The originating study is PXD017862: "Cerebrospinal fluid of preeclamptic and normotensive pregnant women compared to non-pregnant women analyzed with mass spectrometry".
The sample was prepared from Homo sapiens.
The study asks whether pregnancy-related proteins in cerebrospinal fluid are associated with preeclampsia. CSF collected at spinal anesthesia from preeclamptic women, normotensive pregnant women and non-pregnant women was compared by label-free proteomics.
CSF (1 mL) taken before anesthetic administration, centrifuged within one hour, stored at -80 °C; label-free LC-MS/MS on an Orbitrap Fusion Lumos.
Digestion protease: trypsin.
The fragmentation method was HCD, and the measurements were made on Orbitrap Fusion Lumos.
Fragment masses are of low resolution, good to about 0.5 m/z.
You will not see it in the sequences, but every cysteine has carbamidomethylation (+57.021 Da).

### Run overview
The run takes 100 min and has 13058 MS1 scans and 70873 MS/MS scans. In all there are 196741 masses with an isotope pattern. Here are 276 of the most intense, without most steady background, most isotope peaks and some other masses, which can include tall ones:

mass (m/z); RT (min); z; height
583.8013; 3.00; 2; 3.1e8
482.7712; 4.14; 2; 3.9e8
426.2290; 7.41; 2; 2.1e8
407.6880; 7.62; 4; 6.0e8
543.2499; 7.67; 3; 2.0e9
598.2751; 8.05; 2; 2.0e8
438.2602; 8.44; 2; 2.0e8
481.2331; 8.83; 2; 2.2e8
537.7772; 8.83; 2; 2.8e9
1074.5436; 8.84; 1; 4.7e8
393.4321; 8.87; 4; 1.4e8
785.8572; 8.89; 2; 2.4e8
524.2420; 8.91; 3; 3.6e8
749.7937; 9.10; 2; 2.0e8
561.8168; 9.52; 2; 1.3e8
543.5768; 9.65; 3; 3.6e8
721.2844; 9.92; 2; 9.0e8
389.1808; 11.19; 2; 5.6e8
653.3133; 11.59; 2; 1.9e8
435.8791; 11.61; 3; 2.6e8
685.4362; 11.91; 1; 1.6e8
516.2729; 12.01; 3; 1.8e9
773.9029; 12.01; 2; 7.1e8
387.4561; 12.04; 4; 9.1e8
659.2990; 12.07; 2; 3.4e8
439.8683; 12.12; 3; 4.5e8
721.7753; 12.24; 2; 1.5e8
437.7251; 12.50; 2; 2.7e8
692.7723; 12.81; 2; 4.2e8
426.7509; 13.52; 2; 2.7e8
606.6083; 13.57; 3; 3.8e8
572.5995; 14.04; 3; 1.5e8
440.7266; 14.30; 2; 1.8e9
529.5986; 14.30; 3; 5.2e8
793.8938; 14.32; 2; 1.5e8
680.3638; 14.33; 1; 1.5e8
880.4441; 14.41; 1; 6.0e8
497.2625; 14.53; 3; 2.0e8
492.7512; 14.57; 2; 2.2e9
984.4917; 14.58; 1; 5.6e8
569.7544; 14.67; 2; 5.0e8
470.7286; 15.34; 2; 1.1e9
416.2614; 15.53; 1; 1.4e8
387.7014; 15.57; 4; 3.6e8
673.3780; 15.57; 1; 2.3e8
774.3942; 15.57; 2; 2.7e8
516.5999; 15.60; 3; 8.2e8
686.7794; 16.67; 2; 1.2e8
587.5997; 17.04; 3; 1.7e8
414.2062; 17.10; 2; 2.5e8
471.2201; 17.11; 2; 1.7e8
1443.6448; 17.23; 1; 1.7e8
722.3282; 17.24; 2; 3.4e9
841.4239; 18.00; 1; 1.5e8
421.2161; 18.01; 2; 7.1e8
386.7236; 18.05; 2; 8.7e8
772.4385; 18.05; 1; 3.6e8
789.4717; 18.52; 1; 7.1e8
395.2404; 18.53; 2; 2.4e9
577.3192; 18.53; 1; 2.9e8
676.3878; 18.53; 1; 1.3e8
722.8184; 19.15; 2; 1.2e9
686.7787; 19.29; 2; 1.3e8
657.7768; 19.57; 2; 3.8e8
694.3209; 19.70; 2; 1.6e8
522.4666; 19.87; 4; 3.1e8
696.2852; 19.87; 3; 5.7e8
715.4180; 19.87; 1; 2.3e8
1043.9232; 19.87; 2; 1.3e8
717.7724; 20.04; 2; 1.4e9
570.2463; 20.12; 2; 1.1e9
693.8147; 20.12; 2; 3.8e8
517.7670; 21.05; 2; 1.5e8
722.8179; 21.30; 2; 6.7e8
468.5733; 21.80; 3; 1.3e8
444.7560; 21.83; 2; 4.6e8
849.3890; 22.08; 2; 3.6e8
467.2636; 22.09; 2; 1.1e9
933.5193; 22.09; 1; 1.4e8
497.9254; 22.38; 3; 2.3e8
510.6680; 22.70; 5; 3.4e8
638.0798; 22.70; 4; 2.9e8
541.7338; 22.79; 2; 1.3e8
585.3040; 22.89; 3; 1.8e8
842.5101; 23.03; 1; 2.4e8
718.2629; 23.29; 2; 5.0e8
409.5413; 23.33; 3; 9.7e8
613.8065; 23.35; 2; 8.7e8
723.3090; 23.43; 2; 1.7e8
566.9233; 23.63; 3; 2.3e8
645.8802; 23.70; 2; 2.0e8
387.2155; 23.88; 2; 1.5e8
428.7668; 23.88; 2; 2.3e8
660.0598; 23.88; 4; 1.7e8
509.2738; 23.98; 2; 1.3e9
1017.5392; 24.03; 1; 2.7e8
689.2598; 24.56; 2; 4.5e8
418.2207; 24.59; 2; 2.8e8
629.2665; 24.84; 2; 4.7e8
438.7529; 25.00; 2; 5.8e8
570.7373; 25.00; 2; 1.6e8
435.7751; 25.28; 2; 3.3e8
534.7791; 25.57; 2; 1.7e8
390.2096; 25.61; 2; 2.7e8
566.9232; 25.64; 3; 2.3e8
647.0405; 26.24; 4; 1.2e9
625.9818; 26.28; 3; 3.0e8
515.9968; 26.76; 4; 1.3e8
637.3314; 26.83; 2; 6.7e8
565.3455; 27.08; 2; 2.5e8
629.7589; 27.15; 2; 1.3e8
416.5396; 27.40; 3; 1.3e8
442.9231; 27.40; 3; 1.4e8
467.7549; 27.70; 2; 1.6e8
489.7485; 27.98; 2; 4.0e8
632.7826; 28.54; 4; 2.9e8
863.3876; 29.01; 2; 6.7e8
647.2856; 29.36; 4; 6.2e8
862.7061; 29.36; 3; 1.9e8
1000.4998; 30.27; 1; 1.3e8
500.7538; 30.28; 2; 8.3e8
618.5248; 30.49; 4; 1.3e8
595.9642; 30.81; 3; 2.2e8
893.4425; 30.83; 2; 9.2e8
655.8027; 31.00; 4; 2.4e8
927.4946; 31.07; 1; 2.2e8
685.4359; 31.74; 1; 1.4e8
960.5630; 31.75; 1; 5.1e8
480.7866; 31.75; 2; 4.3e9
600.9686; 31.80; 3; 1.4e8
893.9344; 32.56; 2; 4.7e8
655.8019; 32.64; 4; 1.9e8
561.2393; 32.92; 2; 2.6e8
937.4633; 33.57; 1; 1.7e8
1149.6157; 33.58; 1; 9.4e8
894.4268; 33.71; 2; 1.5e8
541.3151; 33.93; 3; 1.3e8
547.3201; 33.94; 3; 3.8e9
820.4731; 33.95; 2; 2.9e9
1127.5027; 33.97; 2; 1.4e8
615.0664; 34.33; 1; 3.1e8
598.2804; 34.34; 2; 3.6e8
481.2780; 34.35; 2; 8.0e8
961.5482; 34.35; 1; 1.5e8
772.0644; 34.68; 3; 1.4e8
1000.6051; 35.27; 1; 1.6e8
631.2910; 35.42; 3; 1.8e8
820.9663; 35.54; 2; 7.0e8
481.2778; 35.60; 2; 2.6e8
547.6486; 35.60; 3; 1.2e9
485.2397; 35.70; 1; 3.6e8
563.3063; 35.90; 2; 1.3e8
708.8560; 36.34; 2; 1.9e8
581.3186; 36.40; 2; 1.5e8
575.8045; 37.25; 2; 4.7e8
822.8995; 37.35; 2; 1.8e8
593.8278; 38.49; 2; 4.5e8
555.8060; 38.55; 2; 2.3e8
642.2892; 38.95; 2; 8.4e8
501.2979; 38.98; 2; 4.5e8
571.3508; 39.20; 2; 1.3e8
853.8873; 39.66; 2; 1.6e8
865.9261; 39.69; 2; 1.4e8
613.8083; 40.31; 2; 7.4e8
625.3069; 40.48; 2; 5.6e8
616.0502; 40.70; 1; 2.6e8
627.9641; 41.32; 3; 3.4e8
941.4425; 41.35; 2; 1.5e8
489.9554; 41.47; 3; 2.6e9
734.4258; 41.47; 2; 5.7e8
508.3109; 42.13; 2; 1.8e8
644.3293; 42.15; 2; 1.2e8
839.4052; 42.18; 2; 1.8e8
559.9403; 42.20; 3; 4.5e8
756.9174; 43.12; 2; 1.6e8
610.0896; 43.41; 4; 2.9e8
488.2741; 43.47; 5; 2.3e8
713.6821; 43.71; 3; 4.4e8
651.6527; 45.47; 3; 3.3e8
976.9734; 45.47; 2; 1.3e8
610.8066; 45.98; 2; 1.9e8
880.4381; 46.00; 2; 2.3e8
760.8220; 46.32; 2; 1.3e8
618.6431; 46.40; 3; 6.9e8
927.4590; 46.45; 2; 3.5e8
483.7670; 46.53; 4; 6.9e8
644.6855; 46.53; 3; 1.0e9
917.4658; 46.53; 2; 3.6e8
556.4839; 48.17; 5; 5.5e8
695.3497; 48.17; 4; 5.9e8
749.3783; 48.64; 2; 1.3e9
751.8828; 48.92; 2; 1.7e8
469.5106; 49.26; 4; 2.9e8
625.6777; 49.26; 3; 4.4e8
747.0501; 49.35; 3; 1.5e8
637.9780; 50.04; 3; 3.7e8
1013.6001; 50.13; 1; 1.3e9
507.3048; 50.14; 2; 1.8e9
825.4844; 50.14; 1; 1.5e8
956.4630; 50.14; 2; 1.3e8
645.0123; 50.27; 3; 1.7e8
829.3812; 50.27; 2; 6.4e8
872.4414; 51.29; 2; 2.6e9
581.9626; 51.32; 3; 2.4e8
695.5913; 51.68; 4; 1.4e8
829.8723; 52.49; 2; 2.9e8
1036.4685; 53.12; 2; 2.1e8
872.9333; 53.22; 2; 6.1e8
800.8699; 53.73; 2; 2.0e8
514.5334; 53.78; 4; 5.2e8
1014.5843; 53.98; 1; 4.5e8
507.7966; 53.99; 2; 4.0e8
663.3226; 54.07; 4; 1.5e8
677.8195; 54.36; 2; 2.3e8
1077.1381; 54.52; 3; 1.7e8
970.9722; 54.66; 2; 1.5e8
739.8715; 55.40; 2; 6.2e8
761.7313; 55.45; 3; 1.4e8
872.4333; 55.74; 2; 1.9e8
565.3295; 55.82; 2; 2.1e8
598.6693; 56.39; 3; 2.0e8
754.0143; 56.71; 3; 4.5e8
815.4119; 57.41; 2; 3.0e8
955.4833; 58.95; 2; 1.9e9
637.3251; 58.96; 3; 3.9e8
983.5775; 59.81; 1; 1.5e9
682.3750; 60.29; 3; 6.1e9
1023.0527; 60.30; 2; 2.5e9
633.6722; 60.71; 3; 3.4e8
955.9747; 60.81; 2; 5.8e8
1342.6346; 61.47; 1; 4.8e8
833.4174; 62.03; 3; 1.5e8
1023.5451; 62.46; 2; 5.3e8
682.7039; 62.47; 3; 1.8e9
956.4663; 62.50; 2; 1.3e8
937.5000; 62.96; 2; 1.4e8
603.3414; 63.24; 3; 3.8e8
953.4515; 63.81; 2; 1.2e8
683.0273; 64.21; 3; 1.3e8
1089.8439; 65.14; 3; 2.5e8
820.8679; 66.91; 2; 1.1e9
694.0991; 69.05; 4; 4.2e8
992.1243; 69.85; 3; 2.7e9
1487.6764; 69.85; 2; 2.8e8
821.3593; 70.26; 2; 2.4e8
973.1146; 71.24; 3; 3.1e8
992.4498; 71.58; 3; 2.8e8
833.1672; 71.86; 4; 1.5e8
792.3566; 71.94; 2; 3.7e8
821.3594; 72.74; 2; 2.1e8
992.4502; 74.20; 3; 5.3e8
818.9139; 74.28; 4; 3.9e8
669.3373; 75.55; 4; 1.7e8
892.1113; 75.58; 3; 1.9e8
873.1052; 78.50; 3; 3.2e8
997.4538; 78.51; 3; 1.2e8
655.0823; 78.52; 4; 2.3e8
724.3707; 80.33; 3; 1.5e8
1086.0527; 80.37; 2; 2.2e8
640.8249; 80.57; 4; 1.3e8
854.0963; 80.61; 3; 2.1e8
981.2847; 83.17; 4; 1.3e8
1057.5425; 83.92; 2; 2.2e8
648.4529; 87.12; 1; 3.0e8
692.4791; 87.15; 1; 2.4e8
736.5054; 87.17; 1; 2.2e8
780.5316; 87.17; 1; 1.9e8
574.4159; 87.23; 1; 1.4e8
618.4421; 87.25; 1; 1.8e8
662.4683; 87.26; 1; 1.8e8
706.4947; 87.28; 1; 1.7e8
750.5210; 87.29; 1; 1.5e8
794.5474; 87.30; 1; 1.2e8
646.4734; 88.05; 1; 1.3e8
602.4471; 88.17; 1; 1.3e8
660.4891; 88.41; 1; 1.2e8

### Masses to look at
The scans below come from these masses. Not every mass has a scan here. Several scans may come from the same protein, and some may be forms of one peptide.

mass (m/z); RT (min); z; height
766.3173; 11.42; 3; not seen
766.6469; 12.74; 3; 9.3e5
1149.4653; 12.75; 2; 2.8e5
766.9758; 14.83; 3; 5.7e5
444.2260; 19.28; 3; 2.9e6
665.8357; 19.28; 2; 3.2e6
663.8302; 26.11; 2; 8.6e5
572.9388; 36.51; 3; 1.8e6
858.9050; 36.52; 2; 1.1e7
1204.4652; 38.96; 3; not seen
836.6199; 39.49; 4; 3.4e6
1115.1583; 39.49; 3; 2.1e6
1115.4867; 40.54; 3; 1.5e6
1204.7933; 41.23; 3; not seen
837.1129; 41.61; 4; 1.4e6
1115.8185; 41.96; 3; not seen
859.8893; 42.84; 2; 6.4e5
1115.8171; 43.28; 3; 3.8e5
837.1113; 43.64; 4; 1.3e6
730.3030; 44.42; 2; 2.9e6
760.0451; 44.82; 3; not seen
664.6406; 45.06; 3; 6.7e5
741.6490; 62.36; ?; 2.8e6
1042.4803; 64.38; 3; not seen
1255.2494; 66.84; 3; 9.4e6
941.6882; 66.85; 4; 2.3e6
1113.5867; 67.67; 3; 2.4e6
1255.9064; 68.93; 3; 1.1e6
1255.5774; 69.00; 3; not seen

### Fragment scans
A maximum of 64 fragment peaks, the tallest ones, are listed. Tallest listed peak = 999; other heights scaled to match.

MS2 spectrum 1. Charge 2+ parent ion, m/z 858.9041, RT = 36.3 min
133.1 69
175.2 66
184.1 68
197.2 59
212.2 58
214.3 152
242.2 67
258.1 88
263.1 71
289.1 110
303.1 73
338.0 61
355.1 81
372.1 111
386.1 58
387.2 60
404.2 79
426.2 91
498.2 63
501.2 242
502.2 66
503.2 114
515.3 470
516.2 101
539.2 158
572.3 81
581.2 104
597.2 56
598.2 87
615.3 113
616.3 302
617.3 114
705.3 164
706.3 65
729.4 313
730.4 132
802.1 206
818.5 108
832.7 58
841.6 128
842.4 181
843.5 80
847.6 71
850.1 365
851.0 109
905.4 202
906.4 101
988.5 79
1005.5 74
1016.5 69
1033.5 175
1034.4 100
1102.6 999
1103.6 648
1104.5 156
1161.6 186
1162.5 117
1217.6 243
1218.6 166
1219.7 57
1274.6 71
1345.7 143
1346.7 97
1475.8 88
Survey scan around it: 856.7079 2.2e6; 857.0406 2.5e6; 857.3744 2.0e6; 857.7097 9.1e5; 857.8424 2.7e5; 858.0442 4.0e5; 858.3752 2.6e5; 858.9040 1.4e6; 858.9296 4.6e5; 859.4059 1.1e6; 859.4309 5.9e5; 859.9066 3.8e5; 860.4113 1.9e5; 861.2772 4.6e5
Peak labels: y1 at 175.2, y2 at 289.1, y4 at 515.3, y5 at 616.3, y6 at 729.4, y7 at 842.4, y8 at 1005.5, y8++ at 503.2, y9 at 1102.6, y10 at 1217.6, y11 at 1345.7, y13++ at 802.1, b2 at 212.2, b3 at 372.1, b5 at 615.3, y4-NH3 at 498.2, b3-NH3 at 355.1, b5-H2O at 597.2, b5-NH3 at 598.2, a2 at 184.1, parent-H2O++ at 850.1, y4 isotope at 516.2, y5 isotope at 617.3, y6 isotope at 730.4, y7 isotope at 843.5, y9 isotope at 1103.6, y10 isotope at 1218.6, y11 isotope at 1346.7
What it could be:
* NPCQDPYILTPENR: near certain

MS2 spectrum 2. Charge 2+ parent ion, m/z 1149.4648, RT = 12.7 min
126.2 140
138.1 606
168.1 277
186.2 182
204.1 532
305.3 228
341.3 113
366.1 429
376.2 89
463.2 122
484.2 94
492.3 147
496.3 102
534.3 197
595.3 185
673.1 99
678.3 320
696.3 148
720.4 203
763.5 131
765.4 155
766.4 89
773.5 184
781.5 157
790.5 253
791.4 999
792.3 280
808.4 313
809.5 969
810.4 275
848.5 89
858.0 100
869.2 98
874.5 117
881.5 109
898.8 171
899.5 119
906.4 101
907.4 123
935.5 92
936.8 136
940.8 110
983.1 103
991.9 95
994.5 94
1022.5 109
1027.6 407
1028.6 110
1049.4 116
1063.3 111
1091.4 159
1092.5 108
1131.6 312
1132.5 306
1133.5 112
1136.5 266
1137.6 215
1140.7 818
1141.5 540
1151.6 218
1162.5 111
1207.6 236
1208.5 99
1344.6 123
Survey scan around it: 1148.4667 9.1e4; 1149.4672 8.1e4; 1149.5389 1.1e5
Peak labels: y3 at 305.3, y4 at 376.2, y5 at 463.2, y6 at 534.3, y8 at 720.4, y9 at 848.5, y10 at 935.5, y11 at 1049.4, y12 at 1136.5, y13 at 1207.6, y14 at 1344.6, y17++ at 898.8, y19++ at 991.9, y20++ at 1027.6, b9 at 1091.4, b10 at 1162.5, y16-H2O++ at 808.4, b5-H2O at 484.2, parent-H2O++ at 1140.7, b9 isotope at 1092.5, y12 isotope at 1137.6, y13 isotope at 1208.5
What it could be:
* EDAGEYECHASNSQGQ(+0.98)ASASAK: very likely
* EDAGEYECHASNSQ(+0.98)GQASASAK: long shot
Localization is not certain.

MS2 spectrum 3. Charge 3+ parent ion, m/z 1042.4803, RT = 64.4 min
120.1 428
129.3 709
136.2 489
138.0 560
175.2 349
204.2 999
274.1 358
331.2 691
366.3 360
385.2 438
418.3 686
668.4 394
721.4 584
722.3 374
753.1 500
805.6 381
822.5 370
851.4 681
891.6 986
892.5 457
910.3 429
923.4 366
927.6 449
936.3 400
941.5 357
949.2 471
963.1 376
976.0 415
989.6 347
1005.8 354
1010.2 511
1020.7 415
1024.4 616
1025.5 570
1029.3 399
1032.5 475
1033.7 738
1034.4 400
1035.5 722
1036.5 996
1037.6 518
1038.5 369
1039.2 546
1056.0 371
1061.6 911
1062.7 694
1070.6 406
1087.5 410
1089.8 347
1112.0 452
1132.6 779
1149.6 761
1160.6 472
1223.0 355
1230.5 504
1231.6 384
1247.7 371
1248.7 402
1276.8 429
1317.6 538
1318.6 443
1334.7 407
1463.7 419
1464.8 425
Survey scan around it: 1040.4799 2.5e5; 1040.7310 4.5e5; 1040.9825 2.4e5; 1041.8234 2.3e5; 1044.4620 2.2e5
Peak labels: y3 at 331.2, y4 at 418.3, y8 at 941.5, y9 at 1070.6, y10 at 1230.5, y11 at 1317.6, y13++ at 822.5, y16++ at 1010.2, b7 at 851.4, b12 at 1334.7, immonium F at 120.1, immonium Y at 136.2, y10 isotope at 1231.6, y11 isotope at 1318.6
What it could be:
* YKPFSQ(+0.98)VPTGEVFYYSCEYNFVSPSK via the M+1 peak: likely

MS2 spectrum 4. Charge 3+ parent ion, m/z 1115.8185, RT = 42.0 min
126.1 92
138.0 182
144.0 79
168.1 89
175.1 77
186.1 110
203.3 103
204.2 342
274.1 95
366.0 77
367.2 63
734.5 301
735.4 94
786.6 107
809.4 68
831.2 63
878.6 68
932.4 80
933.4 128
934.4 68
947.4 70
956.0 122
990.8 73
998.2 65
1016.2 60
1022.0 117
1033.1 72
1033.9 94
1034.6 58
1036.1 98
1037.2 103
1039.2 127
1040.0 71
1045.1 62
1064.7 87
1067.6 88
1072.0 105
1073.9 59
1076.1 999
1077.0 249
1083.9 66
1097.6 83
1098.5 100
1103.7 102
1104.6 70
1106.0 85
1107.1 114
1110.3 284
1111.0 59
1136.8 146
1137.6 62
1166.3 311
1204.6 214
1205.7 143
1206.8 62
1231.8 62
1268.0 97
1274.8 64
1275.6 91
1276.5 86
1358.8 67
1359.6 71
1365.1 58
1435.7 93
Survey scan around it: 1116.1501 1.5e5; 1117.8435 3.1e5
Peak labels: y1 at 175.1, y8 at 933.4, y10 at 1103.7, y11 at 1204.6, y12 at 1275.6, y13 at 1435.7, y20++ at 1136.8, y23++ at 1365.1, y26+++ at 1039.2, b13++ at 831.2, b15++ at 956.0, b16++ at 1036.1, a2 at 203.3, y8 isotope at 934.4, y10 isotope at 1104.6, y11 isotope at 1205.7, y12 isotope at 1276.5
What it could be:
* MVQEQ(+0.98)CCHSQLEELHCATGISLANEQ(+0.98)DR: long shot
* MVQ(+0.98)EQCCHSQLEELHCATGISLANEQ(+0.98)DR: long shot
* MVQEQCCHSQ(+0.98)LEELHCATGISLANEQ(+0.98)DR: long shot
* MVQEQ(+0.98)CCHSQLEELHCATGISLAN(+0.98)EQDR: long shot
Localization is not certain.

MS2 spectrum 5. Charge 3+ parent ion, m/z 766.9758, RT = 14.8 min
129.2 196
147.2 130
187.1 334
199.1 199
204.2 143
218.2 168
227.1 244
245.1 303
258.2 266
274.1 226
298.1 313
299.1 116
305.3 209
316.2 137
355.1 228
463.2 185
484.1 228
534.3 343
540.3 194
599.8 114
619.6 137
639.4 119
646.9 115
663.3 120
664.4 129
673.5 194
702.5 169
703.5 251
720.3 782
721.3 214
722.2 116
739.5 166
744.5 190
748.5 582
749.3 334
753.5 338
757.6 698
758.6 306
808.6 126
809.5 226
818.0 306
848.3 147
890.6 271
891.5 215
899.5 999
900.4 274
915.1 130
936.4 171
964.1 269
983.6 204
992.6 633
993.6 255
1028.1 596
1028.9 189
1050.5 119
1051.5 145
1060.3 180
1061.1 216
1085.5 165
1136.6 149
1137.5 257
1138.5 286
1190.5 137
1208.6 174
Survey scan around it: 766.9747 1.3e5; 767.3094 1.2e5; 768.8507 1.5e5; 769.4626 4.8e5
Against scan 2, this peptide measures about 0.99 Da heavier. Shared peaks include scan 2's y3, y5, y6, y8 and y9.
Peak labels: y1 at 147.2, y2 at 218.2, y3 at 305.3, y5 at 463.2, y6 at 534.3, y7 at 663.3, y8 at 720.3, y9 at 848.3, y11 at 1050.5, y12 at 1137.5, y13 at 1208.6, y14++ at 673.5, y15++ at 753.5, y16++ at 818.0, y17++ at 899.5, y18++ at 964.1, y19++ at 992.6, y20++ at 1028.1, y21++ at 1085.5, b2 at 245.1, b3 at 316.2, b4++ at 187.1, y1-H2O at 129.2, y15-H2O++ at 744.5, b2-H2O at 227.1, b3-H2O at 298.1, b4-H2O at 355.1, b5-H2O at 484.1, b8-H2O at 936.4, y8 isotope at 721.3
What it could be:
* EDAGEYECHASN(+0.98)SQGQ(+0.98)ASASAK: toss-up
* EDAGEYECHASNSQ(+0.98)GQ(+0.98)ASASAK: toss-up
Localization is not certain.

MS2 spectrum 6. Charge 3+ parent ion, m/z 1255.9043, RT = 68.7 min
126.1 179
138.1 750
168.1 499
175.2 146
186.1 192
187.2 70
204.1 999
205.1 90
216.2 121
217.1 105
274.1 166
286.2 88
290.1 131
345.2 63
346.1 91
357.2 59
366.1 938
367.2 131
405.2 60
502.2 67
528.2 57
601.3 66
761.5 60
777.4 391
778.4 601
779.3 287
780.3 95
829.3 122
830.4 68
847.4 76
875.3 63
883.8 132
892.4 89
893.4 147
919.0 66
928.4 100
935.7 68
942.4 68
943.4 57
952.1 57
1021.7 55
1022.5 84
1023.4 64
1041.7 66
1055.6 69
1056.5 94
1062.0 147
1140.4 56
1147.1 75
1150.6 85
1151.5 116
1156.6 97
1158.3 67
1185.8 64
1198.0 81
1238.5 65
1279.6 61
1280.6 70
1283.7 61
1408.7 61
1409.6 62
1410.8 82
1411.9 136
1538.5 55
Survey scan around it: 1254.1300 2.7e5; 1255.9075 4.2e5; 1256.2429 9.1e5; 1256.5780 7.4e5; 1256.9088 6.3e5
Peak labels: y1 at 175.2, y2 at 290.1, y3 at 405.2, y6 at 778.4, y7 at 893.4, y8 at 1022.5, y9 at 1150.6, y10 at 1279.6, y11 at 1408.7, y24++ at 1410.8, b3 at 346.1, b8 at 847.4, y7-H2O at 875.3, b6-H2O at 601.3, b8-H2O at 829.3, b9-H2O at 928.4, b13-H2O at 1283.7, b20-H2O++ at 1056.5, y6 isotope at 779.3, y8 isotope at 1023.4, y11 isotope at 1409.6
What it could be:
* SQ(+0.98)ETGDLDVGGLQETDKIIEVEEEQEDPYLN(+0.98)DR: likely
* SQETGDLDVGGLQETDKIIEVEEEQ(+0.98)EDPYLN(+0.98)DR: long shot
Localization is not certain.

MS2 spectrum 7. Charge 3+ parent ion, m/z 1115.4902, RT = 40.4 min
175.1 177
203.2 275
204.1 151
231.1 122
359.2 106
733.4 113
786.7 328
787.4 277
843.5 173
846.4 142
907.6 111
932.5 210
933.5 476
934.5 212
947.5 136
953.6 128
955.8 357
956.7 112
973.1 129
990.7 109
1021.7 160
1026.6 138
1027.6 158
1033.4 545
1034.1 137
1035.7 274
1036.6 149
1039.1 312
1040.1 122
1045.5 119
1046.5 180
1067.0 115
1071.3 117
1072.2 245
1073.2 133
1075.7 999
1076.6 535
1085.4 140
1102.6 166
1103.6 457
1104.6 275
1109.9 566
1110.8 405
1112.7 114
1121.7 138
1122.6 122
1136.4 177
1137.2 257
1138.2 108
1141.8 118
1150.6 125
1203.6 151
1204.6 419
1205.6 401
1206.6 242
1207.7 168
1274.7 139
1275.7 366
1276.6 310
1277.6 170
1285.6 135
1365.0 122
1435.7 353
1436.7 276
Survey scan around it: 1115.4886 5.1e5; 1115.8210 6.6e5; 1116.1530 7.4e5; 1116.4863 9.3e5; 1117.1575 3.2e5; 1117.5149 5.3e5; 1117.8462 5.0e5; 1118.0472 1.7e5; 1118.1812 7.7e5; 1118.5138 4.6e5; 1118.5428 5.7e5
Peak labels: y1 at 175.1, y6 at 733.4, y7 at 846.4, y8 at 933.5, y9 at 1046.5, y10 at 1103.6, y11 at 1204.6, y12 at 1275.7, y13 at 1435.7, y14++ at 786.7, y15++ at 843.5, y23++ at 1365.0, y26+++ at 1039.1, b2 at 231.1, b3 at 359.2, b15++ at 955.8, b16++ at 1035.7, b17++ at 1071.3, b18++ at 1121.7, b16-H2O++ at 1026.6, b18-H2O++ at 1112.7, a2 at 203.2, a8 at 1045.5, y8 isotope at 934.5, y10 isotope at 1104.6, y11 isotope at 1205.6, y12 isotope at 1276.6, y13 isotope at 1436.7
What it could be:
* MVQEQCCHSQLEELHCATGISLANEQ(+0.98)DR: likely
* MVQEQCCHSQLEELHCATGISLAN(+0.98)EQDR: long shot
Localization is not certain.

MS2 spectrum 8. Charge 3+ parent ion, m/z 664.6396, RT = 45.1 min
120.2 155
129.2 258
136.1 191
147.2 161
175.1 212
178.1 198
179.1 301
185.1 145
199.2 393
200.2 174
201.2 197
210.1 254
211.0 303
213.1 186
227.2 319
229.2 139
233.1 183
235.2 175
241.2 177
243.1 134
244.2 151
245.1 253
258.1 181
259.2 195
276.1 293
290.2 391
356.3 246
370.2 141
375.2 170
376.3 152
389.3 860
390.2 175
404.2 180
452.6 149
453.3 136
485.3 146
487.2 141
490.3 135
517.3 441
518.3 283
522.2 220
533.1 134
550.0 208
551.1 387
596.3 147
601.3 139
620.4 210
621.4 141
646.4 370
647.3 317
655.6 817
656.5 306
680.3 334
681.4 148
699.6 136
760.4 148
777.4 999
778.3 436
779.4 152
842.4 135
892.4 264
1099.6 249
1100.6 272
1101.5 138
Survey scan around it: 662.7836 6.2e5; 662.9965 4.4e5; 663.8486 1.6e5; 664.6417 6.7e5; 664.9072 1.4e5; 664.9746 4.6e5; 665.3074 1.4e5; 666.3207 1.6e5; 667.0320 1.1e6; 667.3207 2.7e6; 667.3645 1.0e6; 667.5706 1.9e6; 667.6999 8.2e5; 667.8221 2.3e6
Peak labels: y1 at 175.1, y2 at 290.2, y3 at 404.2, y4 at 517.3, y4++ at 259.2, y5 at 680.3, y6 at 777.4, y6++ at 389.3, y7 at 892.4, b2 at 227.2, b3 at 356.3, b7 at 842.4, b9 at 1100.6, b9++ at 551.1, a2 at 199.2, y12-H2O++ or y6-NH3 at 760.4, immonium Y at 136.1, y5 isotope at 681.4, y6 isotope at 778.3, b9 isotope at 1101.5
What it could be:
* IIEVEEEQ(+0.98)EDPYLNDR: toss-up

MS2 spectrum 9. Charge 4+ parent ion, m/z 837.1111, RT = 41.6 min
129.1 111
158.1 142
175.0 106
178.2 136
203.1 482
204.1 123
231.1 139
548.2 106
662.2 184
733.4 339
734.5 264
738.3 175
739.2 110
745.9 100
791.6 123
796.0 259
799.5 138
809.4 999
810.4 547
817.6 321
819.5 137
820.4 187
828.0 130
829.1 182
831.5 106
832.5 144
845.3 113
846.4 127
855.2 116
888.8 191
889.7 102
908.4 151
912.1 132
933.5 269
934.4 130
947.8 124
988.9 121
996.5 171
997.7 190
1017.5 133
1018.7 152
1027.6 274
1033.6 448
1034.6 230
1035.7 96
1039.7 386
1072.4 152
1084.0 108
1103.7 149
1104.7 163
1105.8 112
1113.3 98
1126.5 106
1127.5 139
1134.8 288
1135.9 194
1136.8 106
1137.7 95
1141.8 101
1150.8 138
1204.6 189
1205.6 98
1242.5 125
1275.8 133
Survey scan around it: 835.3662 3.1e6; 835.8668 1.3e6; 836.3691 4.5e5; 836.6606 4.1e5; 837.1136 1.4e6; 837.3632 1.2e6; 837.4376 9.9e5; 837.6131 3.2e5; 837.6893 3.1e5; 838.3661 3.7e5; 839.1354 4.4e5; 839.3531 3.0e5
Peak labels: y1 at 175.0, y4 at 548.2, y5 at 662.2, y6 at 733.4, y7 at 846.4, y8 at 933.5, y10 at 1103.7, y11 at 1204.6, y12 at 1275.8, y27+++ at 1072.4, b2 at 231.1, b19++ at 1150.8, y1-NH3 at 158.1, a2 at 203.1, y16++ or a7 at 908.4, y8 isotope at 934.4
What it could be:
* MVQEQCCHSQ(+0.98)LEELHCATGISLANEQ(+0.98)DR: toss-up
* MVQEQ(+0.98)CCHSQLEELHCATGISLANEQ(+0.98)DR: long shot
* MVQ(+0.98)EQCCHSQLEELHCATGISLANEQ(+0.98)DR: long shot
Localization is not certain.

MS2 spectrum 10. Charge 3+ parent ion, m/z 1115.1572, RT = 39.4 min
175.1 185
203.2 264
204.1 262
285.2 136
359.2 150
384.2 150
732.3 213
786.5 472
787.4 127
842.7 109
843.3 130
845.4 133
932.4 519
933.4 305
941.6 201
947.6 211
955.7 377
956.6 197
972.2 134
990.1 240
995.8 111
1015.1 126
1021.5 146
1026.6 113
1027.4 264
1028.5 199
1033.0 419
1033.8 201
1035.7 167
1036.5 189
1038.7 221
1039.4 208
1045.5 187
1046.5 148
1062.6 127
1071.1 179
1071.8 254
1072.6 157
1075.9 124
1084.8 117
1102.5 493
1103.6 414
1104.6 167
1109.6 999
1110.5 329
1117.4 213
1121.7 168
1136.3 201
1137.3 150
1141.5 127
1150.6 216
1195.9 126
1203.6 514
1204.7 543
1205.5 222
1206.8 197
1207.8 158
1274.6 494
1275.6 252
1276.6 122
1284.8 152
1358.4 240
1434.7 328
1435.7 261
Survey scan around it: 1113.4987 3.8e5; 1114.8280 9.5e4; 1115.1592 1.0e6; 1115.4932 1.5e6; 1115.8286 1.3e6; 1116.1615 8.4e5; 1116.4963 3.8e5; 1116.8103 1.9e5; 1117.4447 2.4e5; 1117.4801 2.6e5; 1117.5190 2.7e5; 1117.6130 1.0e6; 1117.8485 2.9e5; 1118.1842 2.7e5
Peak labels: y1 at 175.1, y6 at 732.3, y7 at 845.4, y8 at 932.4, y9 at 1045.5, y10 at 1102.5, y11 at 1203.6, y12 at 1274.6, y13 at 1434.7, y14++ at 786.5, y15++ at 843.3, y17++ at 972.2, y20++ at 1136.3, y21++ at 1204.7, y22++ at 1284.8, y25+++ at 995.8, y26+++ at 1038.7, b3 at 359.2, b15++ at 955.7, b16++ at 1035.7, b17++ at 1071.1, b18++ at 1121.7, b16-H2O++ at 1026.6, a2 at 203.2, y8 isotope at 933.4, y9 isotope at 1046.5, y10 isotope at 1103.6, y12 isotope at 1275.6, y13 isotope at 1435.7
What it could be:
* MVQEQCCHSQLEELHCATGISLANEQDR: near certain

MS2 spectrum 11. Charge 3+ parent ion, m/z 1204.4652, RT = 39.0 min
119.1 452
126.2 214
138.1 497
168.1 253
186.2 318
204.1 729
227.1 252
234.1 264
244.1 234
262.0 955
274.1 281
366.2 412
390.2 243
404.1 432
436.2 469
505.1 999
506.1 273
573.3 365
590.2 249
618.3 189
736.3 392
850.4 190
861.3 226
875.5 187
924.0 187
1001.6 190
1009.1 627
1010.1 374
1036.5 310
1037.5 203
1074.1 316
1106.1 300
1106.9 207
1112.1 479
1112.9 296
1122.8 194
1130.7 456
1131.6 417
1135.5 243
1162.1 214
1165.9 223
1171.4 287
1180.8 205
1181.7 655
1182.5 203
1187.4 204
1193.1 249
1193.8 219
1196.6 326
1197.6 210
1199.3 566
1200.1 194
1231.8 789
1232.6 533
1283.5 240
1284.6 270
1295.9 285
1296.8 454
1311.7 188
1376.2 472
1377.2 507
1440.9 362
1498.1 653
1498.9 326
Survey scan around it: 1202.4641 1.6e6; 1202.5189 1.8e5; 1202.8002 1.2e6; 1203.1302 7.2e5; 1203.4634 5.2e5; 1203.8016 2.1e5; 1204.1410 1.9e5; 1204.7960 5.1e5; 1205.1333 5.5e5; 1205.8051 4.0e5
Peak labels: y4 at 436.2, y5 at 573.3, y6 at 736.3, y7 at 850.4, y8 at 1036.5, y9 at 1196.6, y15++ at 1009.1, y17++ at 1130.7, y18++ at 1180.8, y19++ at 1231.8, y20++ at 1295.9, y21++ at 1376.2, y22++ at 1440.9, y23++ at 1498.1, b2 at 262.0, b3 at 390.2, b4 at 505.1, b5 at 618.3, b7 at 861.3, a2 at 234.1, a5 at 590.2, b4 isotope at 506.1, y8 isotope at 1037.5, y9 isotope at 1197.6
What it could be:
* TCQDINECETTNECREDEMCWNYHGGFR: near certain

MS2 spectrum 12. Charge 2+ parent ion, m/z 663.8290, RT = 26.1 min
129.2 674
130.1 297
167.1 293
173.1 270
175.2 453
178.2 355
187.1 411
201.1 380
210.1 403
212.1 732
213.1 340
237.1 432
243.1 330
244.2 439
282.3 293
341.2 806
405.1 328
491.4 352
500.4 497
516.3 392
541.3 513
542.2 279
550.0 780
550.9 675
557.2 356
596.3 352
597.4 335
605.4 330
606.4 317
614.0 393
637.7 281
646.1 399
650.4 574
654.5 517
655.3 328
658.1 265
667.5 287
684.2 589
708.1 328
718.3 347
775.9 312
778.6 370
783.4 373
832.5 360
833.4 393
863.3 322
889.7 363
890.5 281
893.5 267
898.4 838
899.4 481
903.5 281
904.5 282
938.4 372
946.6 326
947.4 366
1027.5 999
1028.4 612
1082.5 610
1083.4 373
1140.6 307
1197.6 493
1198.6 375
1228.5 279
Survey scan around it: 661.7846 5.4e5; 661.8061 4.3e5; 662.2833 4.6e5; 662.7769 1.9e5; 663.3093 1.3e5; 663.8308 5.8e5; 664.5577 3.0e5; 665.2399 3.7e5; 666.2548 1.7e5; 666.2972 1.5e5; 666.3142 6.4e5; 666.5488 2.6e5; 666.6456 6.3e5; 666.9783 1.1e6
Peak labels: y2 at 244.2, y3 at 341.2, y6 at 684.2, y7 at 783.4, y8 at 898.4, y9 at 1027.5, y10 at 1140.6, b2 at 187.1, b3-H2O at 282.3, y8 isotope at 899.4, y9 isotope at 1028.4
What it could be:
* VSIEDVNDNPPK: near certain

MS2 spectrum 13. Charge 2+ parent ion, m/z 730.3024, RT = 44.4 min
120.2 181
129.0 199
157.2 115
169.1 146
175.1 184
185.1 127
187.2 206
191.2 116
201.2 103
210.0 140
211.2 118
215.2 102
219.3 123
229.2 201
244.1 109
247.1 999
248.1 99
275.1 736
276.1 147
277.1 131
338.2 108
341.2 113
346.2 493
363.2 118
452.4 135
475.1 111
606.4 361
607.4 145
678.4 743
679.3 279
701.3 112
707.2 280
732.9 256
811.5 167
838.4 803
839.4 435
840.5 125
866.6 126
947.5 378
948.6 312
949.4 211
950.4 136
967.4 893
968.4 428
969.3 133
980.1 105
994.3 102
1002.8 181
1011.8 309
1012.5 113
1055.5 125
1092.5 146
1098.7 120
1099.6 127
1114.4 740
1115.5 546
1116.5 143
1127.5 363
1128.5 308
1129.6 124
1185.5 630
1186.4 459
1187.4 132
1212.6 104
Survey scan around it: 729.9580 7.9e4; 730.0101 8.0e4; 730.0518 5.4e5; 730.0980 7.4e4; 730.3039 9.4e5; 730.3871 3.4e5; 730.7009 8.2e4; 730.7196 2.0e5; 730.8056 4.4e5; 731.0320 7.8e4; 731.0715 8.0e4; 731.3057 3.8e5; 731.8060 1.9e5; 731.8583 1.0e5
Peak labels: no ion series assigned
What it could be: unidentified

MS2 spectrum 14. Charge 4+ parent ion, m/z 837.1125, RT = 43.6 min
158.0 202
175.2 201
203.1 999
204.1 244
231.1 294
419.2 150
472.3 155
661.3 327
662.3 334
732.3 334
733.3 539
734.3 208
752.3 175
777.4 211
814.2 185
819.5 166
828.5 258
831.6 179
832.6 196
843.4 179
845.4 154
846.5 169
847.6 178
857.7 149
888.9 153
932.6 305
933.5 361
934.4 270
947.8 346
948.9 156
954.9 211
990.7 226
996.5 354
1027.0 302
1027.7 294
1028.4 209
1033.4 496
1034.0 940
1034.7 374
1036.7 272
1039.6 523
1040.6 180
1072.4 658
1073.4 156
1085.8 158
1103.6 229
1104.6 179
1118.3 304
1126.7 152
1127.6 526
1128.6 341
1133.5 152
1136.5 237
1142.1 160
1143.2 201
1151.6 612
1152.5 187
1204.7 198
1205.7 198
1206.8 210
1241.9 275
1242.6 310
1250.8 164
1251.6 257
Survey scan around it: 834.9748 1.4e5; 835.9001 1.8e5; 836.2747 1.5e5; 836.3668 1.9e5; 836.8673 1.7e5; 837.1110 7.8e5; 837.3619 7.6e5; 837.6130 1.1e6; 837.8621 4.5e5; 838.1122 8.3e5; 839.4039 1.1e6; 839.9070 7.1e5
Peak labels: y1 at 175.2, y3 at 419.2, y5 at 662.3, y6 at 733.3, y7 at 846.5, y8 at 933.5, y10 at 1103.6, y11 at 1204.7, y15++ at 843.4, y20++ at 1136.5, y25+++ at 996.5, y27+++ at 1072.4, b2 at 231.1, b6 at 777.4, b21++ at 1250.8, b16-H2O++ at 1027.0, a2 at 203.1, a9 at 1133.5, y6 isotope at 734.3, y8 isotope at 934.4, y10 isotope at 1104.6
What it could be:
* MVQEQ(+0.98)CCHSQLEELHCATGISLANEQ(+0.98)DR: long shot
* MVQ(+0.98)EQCCHSQLEELHCATGISLANEQ(+0.98)DR: long shot
* MVQEQCCHSQLEELHCATGISLANEQ(+0.98)DR via the M+1 peak: long shot
* MVQEQCCHSQ(+0.98)LEELHCATGISLANEQ(+0.98)DR: long shot

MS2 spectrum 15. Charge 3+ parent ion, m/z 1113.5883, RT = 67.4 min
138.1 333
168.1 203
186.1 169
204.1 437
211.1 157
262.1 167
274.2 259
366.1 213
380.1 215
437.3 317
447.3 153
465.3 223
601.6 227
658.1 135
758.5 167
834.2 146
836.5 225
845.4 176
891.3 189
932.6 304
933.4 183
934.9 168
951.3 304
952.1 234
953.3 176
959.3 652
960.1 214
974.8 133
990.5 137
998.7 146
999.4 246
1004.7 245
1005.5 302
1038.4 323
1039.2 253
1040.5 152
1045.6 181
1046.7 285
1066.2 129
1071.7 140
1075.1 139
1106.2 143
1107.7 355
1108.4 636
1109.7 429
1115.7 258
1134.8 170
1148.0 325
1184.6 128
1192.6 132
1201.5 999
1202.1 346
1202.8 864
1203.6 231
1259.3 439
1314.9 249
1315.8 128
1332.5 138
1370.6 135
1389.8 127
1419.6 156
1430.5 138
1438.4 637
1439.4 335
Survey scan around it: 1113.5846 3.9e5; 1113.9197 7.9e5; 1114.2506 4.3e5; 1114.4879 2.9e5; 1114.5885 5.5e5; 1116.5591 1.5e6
Peak labels: no ion series assigned
What it could be: not identified

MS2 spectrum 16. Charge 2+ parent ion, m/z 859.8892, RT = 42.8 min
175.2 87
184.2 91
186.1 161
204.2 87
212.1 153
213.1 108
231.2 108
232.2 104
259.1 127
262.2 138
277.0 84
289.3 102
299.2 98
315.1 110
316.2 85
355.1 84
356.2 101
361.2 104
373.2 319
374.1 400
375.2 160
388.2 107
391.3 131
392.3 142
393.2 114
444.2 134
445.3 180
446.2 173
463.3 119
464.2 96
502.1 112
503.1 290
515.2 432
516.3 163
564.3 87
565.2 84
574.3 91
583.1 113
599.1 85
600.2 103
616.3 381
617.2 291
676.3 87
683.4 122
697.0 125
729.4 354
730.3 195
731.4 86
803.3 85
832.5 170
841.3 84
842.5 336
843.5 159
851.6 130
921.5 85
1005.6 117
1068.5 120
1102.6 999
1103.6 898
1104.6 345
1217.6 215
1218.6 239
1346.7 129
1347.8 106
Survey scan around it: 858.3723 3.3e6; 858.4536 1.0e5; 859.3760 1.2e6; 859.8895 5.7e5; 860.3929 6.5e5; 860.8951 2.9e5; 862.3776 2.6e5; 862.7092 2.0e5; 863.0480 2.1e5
Compared with scan 1, this peptide measures about 1.97 Da heavier. The peaks in common include that scan's y2, y4, y5, y6, y7, y8, y9 and y10.
Peak labels: y1 at 175.2, y2 at 289.3, y4 at 515.2, y5 at 616.3, y6 at 729.4, y7 at 842.5, y8 at 1005.6, y9 at 1102.6, y10 at 1217.6, y11 at 1346.7, b2 at 213.1, b3 at 373.2, b4 at 502.1, b5 at 617.2, b3-H2O at 355.1, b3-NH3 at 356.2, b5-H2O at 599.1, b5-NH3 at 600.2, y4 isotope at 516.3, y6 isotope at 730.3, y7 isotope at 843.5, y11 isotope at 1347.8
What it could be:
* N(+0.98)PCQ(+0.98)DPYILTPENR: very likely

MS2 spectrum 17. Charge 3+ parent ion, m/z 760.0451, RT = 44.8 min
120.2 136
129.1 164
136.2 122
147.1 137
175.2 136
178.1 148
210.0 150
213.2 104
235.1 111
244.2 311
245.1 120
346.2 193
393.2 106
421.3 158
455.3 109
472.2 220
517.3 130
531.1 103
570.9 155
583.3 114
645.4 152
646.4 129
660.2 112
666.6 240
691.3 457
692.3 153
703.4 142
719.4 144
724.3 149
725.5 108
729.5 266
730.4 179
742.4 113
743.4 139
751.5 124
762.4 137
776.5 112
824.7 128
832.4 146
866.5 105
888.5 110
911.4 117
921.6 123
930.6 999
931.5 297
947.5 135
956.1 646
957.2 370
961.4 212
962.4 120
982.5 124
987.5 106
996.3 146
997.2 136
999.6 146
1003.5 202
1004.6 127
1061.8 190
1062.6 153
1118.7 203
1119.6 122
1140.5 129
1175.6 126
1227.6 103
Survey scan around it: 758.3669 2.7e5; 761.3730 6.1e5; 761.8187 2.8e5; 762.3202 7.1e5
Peak labels: no ion series assigned
What it could be: no peptide assigned

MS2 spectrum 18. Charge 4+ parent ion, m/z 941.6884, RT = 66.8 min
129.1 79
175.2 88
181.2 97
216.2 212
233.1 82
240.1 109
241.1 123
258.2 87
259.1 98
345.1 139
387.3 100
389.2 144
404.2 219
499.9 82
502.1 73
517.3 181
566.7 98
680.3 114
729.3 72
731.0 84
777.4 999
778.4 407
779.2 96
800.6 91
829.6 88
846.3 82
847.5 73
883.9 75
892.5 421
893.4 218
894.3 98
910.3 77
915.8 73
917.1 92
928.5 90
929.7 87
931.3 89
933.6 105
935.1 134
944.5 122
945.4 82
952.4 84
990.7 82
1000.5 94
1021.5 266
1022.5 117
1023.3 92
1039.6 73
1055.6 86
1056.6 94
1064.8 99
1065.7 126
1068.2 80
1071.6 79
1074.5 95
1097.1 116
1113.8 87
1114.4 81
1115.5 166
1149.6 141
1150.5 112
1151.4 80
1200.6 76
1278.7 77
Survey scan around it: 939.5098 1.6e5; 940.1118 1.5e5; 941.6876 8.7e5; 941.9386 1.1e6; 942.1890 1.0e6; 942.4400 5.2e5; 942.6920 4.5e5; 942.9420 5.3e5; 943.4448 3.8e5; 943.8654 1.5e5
Peak labels: y1 at 175.2, y3 at 404.2, y4 at 517.3, y5 at 680.3, y6 at 777.4, y6++ at 389.2, y7 at 892.5, y8 at 1021.5, y9 at 1149.6, y10 at 1278.7, b2 at 216.2, b3 at 345.1, b8 at 846.3, b19++ at 1000.5, b21++ at 1114.4, b9-NH3 at 928.5, y6 isotope at 778.4, y7 isotope at 893.4, y8 isotope at 1022.5, y9 isotope at 1150.5
What it could be:
* SQETGDLDVGGLQETDKIIEVEEEQEDPYLNDR: near certain

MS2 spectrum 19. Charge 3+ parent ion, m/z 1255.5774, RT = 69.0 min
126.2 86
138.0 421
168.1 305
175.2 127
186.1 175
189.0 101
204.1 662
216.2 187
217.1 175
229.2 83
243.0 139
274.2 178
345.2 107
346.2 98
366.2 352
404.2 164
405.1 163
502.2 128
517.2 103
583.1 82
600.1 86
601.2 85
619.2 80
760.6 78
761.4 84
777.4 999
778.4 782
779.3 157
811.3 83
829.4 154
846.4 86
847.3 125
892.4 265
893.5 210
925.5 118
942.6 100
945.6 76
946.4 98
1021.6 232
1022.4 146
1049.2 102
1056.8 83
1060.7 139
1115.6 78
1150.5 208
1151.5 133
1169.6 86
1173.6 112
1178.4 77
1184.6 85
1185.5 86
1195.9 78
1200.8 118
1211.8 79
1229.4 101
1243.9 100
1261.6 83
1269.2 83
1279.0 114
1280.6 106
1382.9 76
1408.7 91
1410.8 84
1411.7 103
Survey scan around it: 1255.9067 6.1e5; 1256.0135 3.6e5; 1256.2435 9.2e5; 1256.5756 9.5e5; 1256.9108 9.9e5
Relative to scan 18, this peptide measures about 0.99 Da heavier. Shared peaks include that scan's b3, b8, y1, y3, y4, y6, y7 and y8.
Peak labels: y1 at 175.2, y3 at 404.2, y4 at 517.2, y6 at 777.4, y7 at 892.4, y8 at 1021.6, y9 at 1150.5, y11 at 1408.7, y17++ at 1060.7, y24++ at 1410.8, b2 at 216.2, b3 at 345.2, b7++ at 366.2, b8 at 846.4, b9 at 945.6, b23++ at 1243.9, y10-H2O at 1261.6, b8-NH3 at 829.4, b14-H2O at 1411.7, y9 isotope at 1151.5
What it could be:
* SQETGDLDVGGLQETDKIIEVEEEQ(+0.98)EDPYLNDR: toss-up
* SQ(+0.98)ETGDLDVGGLQETDKIIEVEEEQEDPYLNDR: long shot
* SQETGDLDVGGLQETDKIIEVEEEQEDPYLN(+0.98)DR: long shot
Localization is not certain.

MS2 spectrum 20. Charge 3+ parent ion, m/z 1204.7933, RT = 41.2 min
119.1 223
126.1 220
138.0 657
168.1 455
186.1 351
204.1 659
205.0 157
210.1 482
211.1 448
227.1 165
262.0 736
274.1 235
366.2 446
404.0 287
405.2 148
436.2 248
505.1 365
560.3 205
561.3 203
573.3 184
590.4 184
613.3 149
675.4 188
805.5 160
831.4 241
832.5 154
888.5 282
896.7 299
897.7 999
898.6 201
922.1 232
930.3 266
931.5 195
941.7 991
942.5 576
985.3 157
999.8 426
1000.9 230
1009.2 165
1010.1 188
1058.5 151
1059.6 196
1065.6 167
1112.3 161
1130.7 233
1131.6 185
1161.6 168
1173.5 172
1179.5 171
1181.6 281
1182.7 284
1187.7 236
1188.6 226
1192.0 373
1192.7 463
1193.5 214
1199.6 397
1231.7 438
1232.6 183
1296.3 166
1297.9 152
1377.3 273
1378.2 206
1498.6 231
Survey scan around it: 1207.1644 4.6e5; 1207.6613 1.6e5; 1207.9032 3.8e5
Peak labels: y4 at 436.2, y5 at 573.3, y15++ at 1009.2, y18++ at 1181.6, y19++ at 1231.7, y20++ at 1296.3, b2 at 262.0, b4 at 505.1, y9-H2O at 1179.5, b19-H2O++ at 1199.6
What it could be:
* TCQDINECETTNECREDEMCWN(+0.98)YHGGFR: long shot
* TCQDINECETTN(+0.98)ECREDEMCWNYHGGFR: long shot
* TCQDIN(+0.98)ECETTNECREDEMCWNYHGGFR: long shot
* TCQDINECETTNECR(+0.98)EDEMCWNYHGGFR: long shot
Localization is not certain.

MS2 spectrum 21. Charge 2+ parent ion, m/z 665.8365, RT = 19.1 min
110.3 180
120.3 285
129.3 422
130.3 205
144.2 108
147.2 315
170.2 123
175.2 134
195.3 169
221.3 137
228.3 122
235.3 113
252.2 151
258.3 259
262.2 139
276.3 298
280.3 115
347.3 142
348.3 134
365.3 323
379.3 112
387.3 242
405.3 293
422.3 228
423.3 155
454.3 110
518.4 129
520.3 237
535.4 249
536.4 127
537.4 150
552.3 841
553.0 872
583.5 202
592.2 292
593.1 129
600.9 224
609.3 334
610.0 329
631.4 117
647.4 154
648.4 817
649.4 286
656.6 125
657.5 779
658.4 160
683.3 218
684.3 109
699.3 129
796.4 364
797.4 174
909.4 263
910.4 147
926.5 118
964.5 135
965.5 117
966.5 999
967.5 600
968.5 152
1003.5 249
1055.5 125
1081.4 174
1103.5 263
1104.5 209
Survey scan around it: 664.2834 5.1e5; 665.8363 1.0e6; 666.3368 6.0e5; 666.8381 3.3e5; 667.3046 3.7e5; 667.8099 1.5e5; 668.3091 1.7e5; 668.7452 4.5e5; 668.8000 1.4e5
Peak labels: y1 at 147.2, y2 at 276.3, y4 at 520.3, y5 at 683.3, y6 at 796.4, y7 at 909.4, y8 at 966.5, y9 at 1103.5, y9++ at 552.3, y10++ at 609.3, b2 at 228.3, b3 at 365.3, b4 at 422.3, b5 at 535.4, b6 at 648.4, b8 at 926.5, b9 at 1055.5, y3-H2O at 387.3, b3-H2O at 347.3, b5-NH3 at 518.4, b6-NH3 at 631.4, y3 or b4-NH3 at 405.3, b6 isotope at 649.4, y5 isotope at 684.3, y6 isotope at 797.4, y7 isotope at 910.4, y8 isotope at 967.5, y9 isotope at 1104.5
What it could be:
* INHGILYDEEK: near certain

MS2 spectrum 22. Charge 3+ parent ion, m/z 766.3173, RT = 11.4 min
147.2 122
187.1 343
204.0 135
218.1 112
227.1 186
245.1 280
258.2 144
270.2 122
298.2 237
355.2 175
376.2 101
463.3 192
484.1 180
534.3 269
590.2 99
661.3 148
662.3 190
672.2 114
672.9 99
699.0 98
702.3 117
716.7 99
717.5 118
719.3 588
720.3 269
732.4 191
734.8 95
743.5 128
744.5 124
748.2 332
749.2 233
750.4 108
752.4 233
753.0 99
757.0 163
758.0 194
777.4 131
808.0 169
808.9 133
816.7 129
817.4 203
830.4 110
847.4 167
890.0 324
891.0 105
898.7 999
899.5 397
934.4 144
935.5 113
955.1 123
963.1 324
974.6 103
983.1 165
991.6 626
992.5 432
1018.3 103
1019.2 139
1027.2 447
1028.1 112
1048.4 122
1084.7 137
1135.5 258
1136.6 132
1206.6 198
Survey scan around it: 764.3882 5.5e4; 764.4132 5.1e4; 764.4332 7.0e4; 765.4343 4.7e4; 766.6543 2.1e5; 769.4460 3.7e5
Relative to scan 2, this peptide measures about 0.98 Da lighter. Recurring here: that scan's y4, y5, y6, y17++, y19++ and y20++.
Peak labels: y1 at 147.2, y2 at 218.1, y4 at 376.2, y5 at 463.3, y6 at 534.3, y7 at 662.3, y8 at 719.3, y9 at 847.4, y10 at 934.4, y11 at 1048.4, y12 at 1135.5, y13 at 1206.6, y14++ at 672.2, y15++ at 752.4, y17++ at 898.7, y18++ at 963.1, y19++ at 991.6, y20++ at 1027.2, y21++ at 1084.7, b2 at 245.1, b4++ at 187.1, y9-NH3 at 830.4, y16-H2O++ at 808.0, b2-H2O at 227.1, b3-H2O at 298.2, b4-H2O at 355.2, b5-H2O at 484.1, y8 isotope at 720.3, y12 isotope at 1136.6
What it could be:
* EDAGEYECHASNSQGQASASAK: near certain

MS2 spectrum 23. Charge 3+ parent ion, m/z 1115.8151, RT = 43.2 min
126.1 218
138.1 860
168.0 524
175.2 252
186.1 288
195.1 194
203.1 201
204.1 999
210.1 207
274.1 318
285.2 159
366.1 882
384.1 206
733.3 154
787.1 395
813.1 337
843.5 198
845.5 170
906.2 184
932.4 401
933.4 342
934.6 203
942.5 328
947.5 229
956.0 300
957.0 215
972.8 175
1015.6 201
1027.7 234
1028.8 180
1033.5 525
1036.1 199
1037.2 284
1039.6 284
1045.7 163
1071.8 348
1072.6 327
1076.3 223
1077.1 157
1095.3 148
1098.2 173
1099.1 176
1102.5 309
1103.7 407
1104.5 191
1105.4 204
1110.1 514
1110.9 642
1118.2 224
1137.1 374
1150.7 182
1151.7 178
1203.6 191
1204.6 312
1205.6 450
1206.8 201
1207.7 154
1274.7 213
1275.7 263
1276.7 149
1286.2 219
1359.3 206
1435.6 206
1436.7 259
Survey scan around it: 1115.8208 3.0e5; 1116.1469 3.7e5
Compared with scan 10, this peptide measures about 1.97 Da heavier. Shared peaks include scan 10's b15++, b16++, y1 and y15++.
Peak labels: y1 at 175.2, y3++ at 210.1, y6 at 733.3, y10 at 1103.7, y11 at 1204.6, y12 at 1275.7, y13 at 1435.6, y14++ at 787.1, y15++ at 843.5, y17++ at 972.8, y20++ at 1137.1, y21++ at 1205.6, y27+++ at 1072.6, b15++ at 956.0, b16++ at 1036.1, b17++ at 1071.8, b19++ at 1150.7, a2 at 203.1, parent-H2O+++ at 1110.1, y10 isotope at 1104.5, y12 isotope at 1276.7
What it could be:
* MVQEQCCHSQ(+0.98)LEELHCATGISLANEQ(+0.98)DR: likely
* MVQEQCCHSQ(+0.98)LEELHCATGISLAN(+0.98)EQDR: long shot
Localization is not certain.

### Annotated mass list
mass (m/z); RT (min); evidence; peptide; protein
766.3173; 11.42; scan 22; EDAGEYECHASNSQGQASASAK; IGFBP7
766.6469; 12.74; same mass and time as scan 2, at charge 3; EDAGEYECHASNSQGQ(+0.98)ASASAK (site uncertain); IGFBP7
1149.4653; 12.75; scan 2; EDAGEYECHASNSQGQ(+0.98)ASASAK (site uncertain); IGFBP7
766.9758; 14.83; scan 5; EDAGEYECHASN(+0.98)SQGQ(+0.98)ASASAK (site uncertain); IGFBP7
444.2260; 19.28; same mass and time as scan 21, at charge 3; INHGILYDEEK; CFHR1 (or a close relative)
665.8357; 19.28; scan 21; INHGILYDEEK; CFHR1 (or a close relative)
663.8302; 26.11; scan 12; VSIEDVNDNPPK; FAT2
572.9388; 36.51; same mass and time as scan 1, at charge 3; NPCQDPYILTPENR; EFEMP1
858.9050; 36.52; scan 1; NPCQDPYILTPENR; EFEMP1
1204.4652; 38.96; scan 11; TCQDINECETTNECREDEMCWNYHGGFR; EFEMP1
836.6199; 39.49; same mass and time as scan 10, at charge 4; MVQEQCCHSQLEELHCATGISLANEQDR; FBLN1
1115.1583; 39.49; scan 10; MVQEQCCHSQLEELHCATGISLANEQDR; FBLN1
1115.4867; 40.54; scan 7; MVQEQCCHSQLEELHCATGISLANEQ(+0.98)DR (site uncertain); FBLN1
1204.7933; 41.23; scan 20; TCQDINECETTNECREDEMCWN(+0.98)YHGGFR (only a guess); EFEMP1, if the peptide is right
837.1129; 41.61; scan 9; MVQEQCCHSQ(+0.98)LEELHCATGISLANEQ(+0.98)DR (only a guess); FBLN1, if the peptide is right
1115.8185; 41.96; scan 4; MVQEQ(+0.98)CCHSQLEELHCATGISLANEQ(+0.98)DR (only a guess); FBLN1, if the peptide is right
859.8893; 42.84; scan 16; N(+0.98)PCQ(+0.98)DPYILTPENR; EFEMP1
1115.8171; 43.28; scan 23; MVQEQCCHSQ(+0.98)LEELHCATGISLANEQ(+0.98)DR (site uncertain); FBLN1
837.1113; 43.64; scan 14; MVQEQ(+0.98)CCHSQLEELHCATGISLANEQ(+0.98)DR (modification uncertain); FBLN1
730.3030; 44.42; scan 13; unassigned; -
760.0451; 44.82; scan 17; unassigned; -
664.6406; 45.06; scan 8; IIEVEEEQ(+0.98)EDPYLNDR (only a guess); FBLN1, if the peptide is right
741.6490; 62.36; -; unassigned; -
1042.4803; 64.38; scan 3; YKPFSQ(+0.98)VPTGEVFYYSCEYNFVSPSK via the M+1 peak (uncertain); CFHR1 (or a close relative), if the peptide is right
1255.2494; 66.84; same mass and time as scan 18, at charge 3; SQETGDLDVGGLQETDKIIEVEEEQEDPYLNDR; FBLN1
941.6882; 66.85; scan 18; SQETGDLDVGGLQETDKIIEVEEEQEDPYLNDR; FBLN1
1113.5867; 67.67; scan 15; unassigned; -
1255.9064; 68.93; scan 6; SQ(+0.98)ETGDLDVGGLQETDKIIEVEEEQEDPYLN(+0.98)DR (uncertain); FBLN1, if the peptide is right
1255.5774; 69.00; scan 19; SQETGDLDVGGLQETDKIIEVEEEQ(+0.98)EDPYLNDR (uncertain); FBLN1, if the peptide is right

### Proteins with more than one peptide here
- Scans 1, 11 and 16: 2 peptides of EGF-containing fibulin-like extracellular matrix protein 1 (EFEMP1, Q12805). These scans cover residues 331-358 and 363-376 of its 493 residues. Scan 20 may belong here too.
- Scans 7, 10, 14, 18 and 23: 2 peptides of Fibulin-1 (FBLN1, P23142). These scans cover residues 63-90 and 147-179 of its 703 residues. Scans 4, 6, 8, 9 and 19 may belong here too.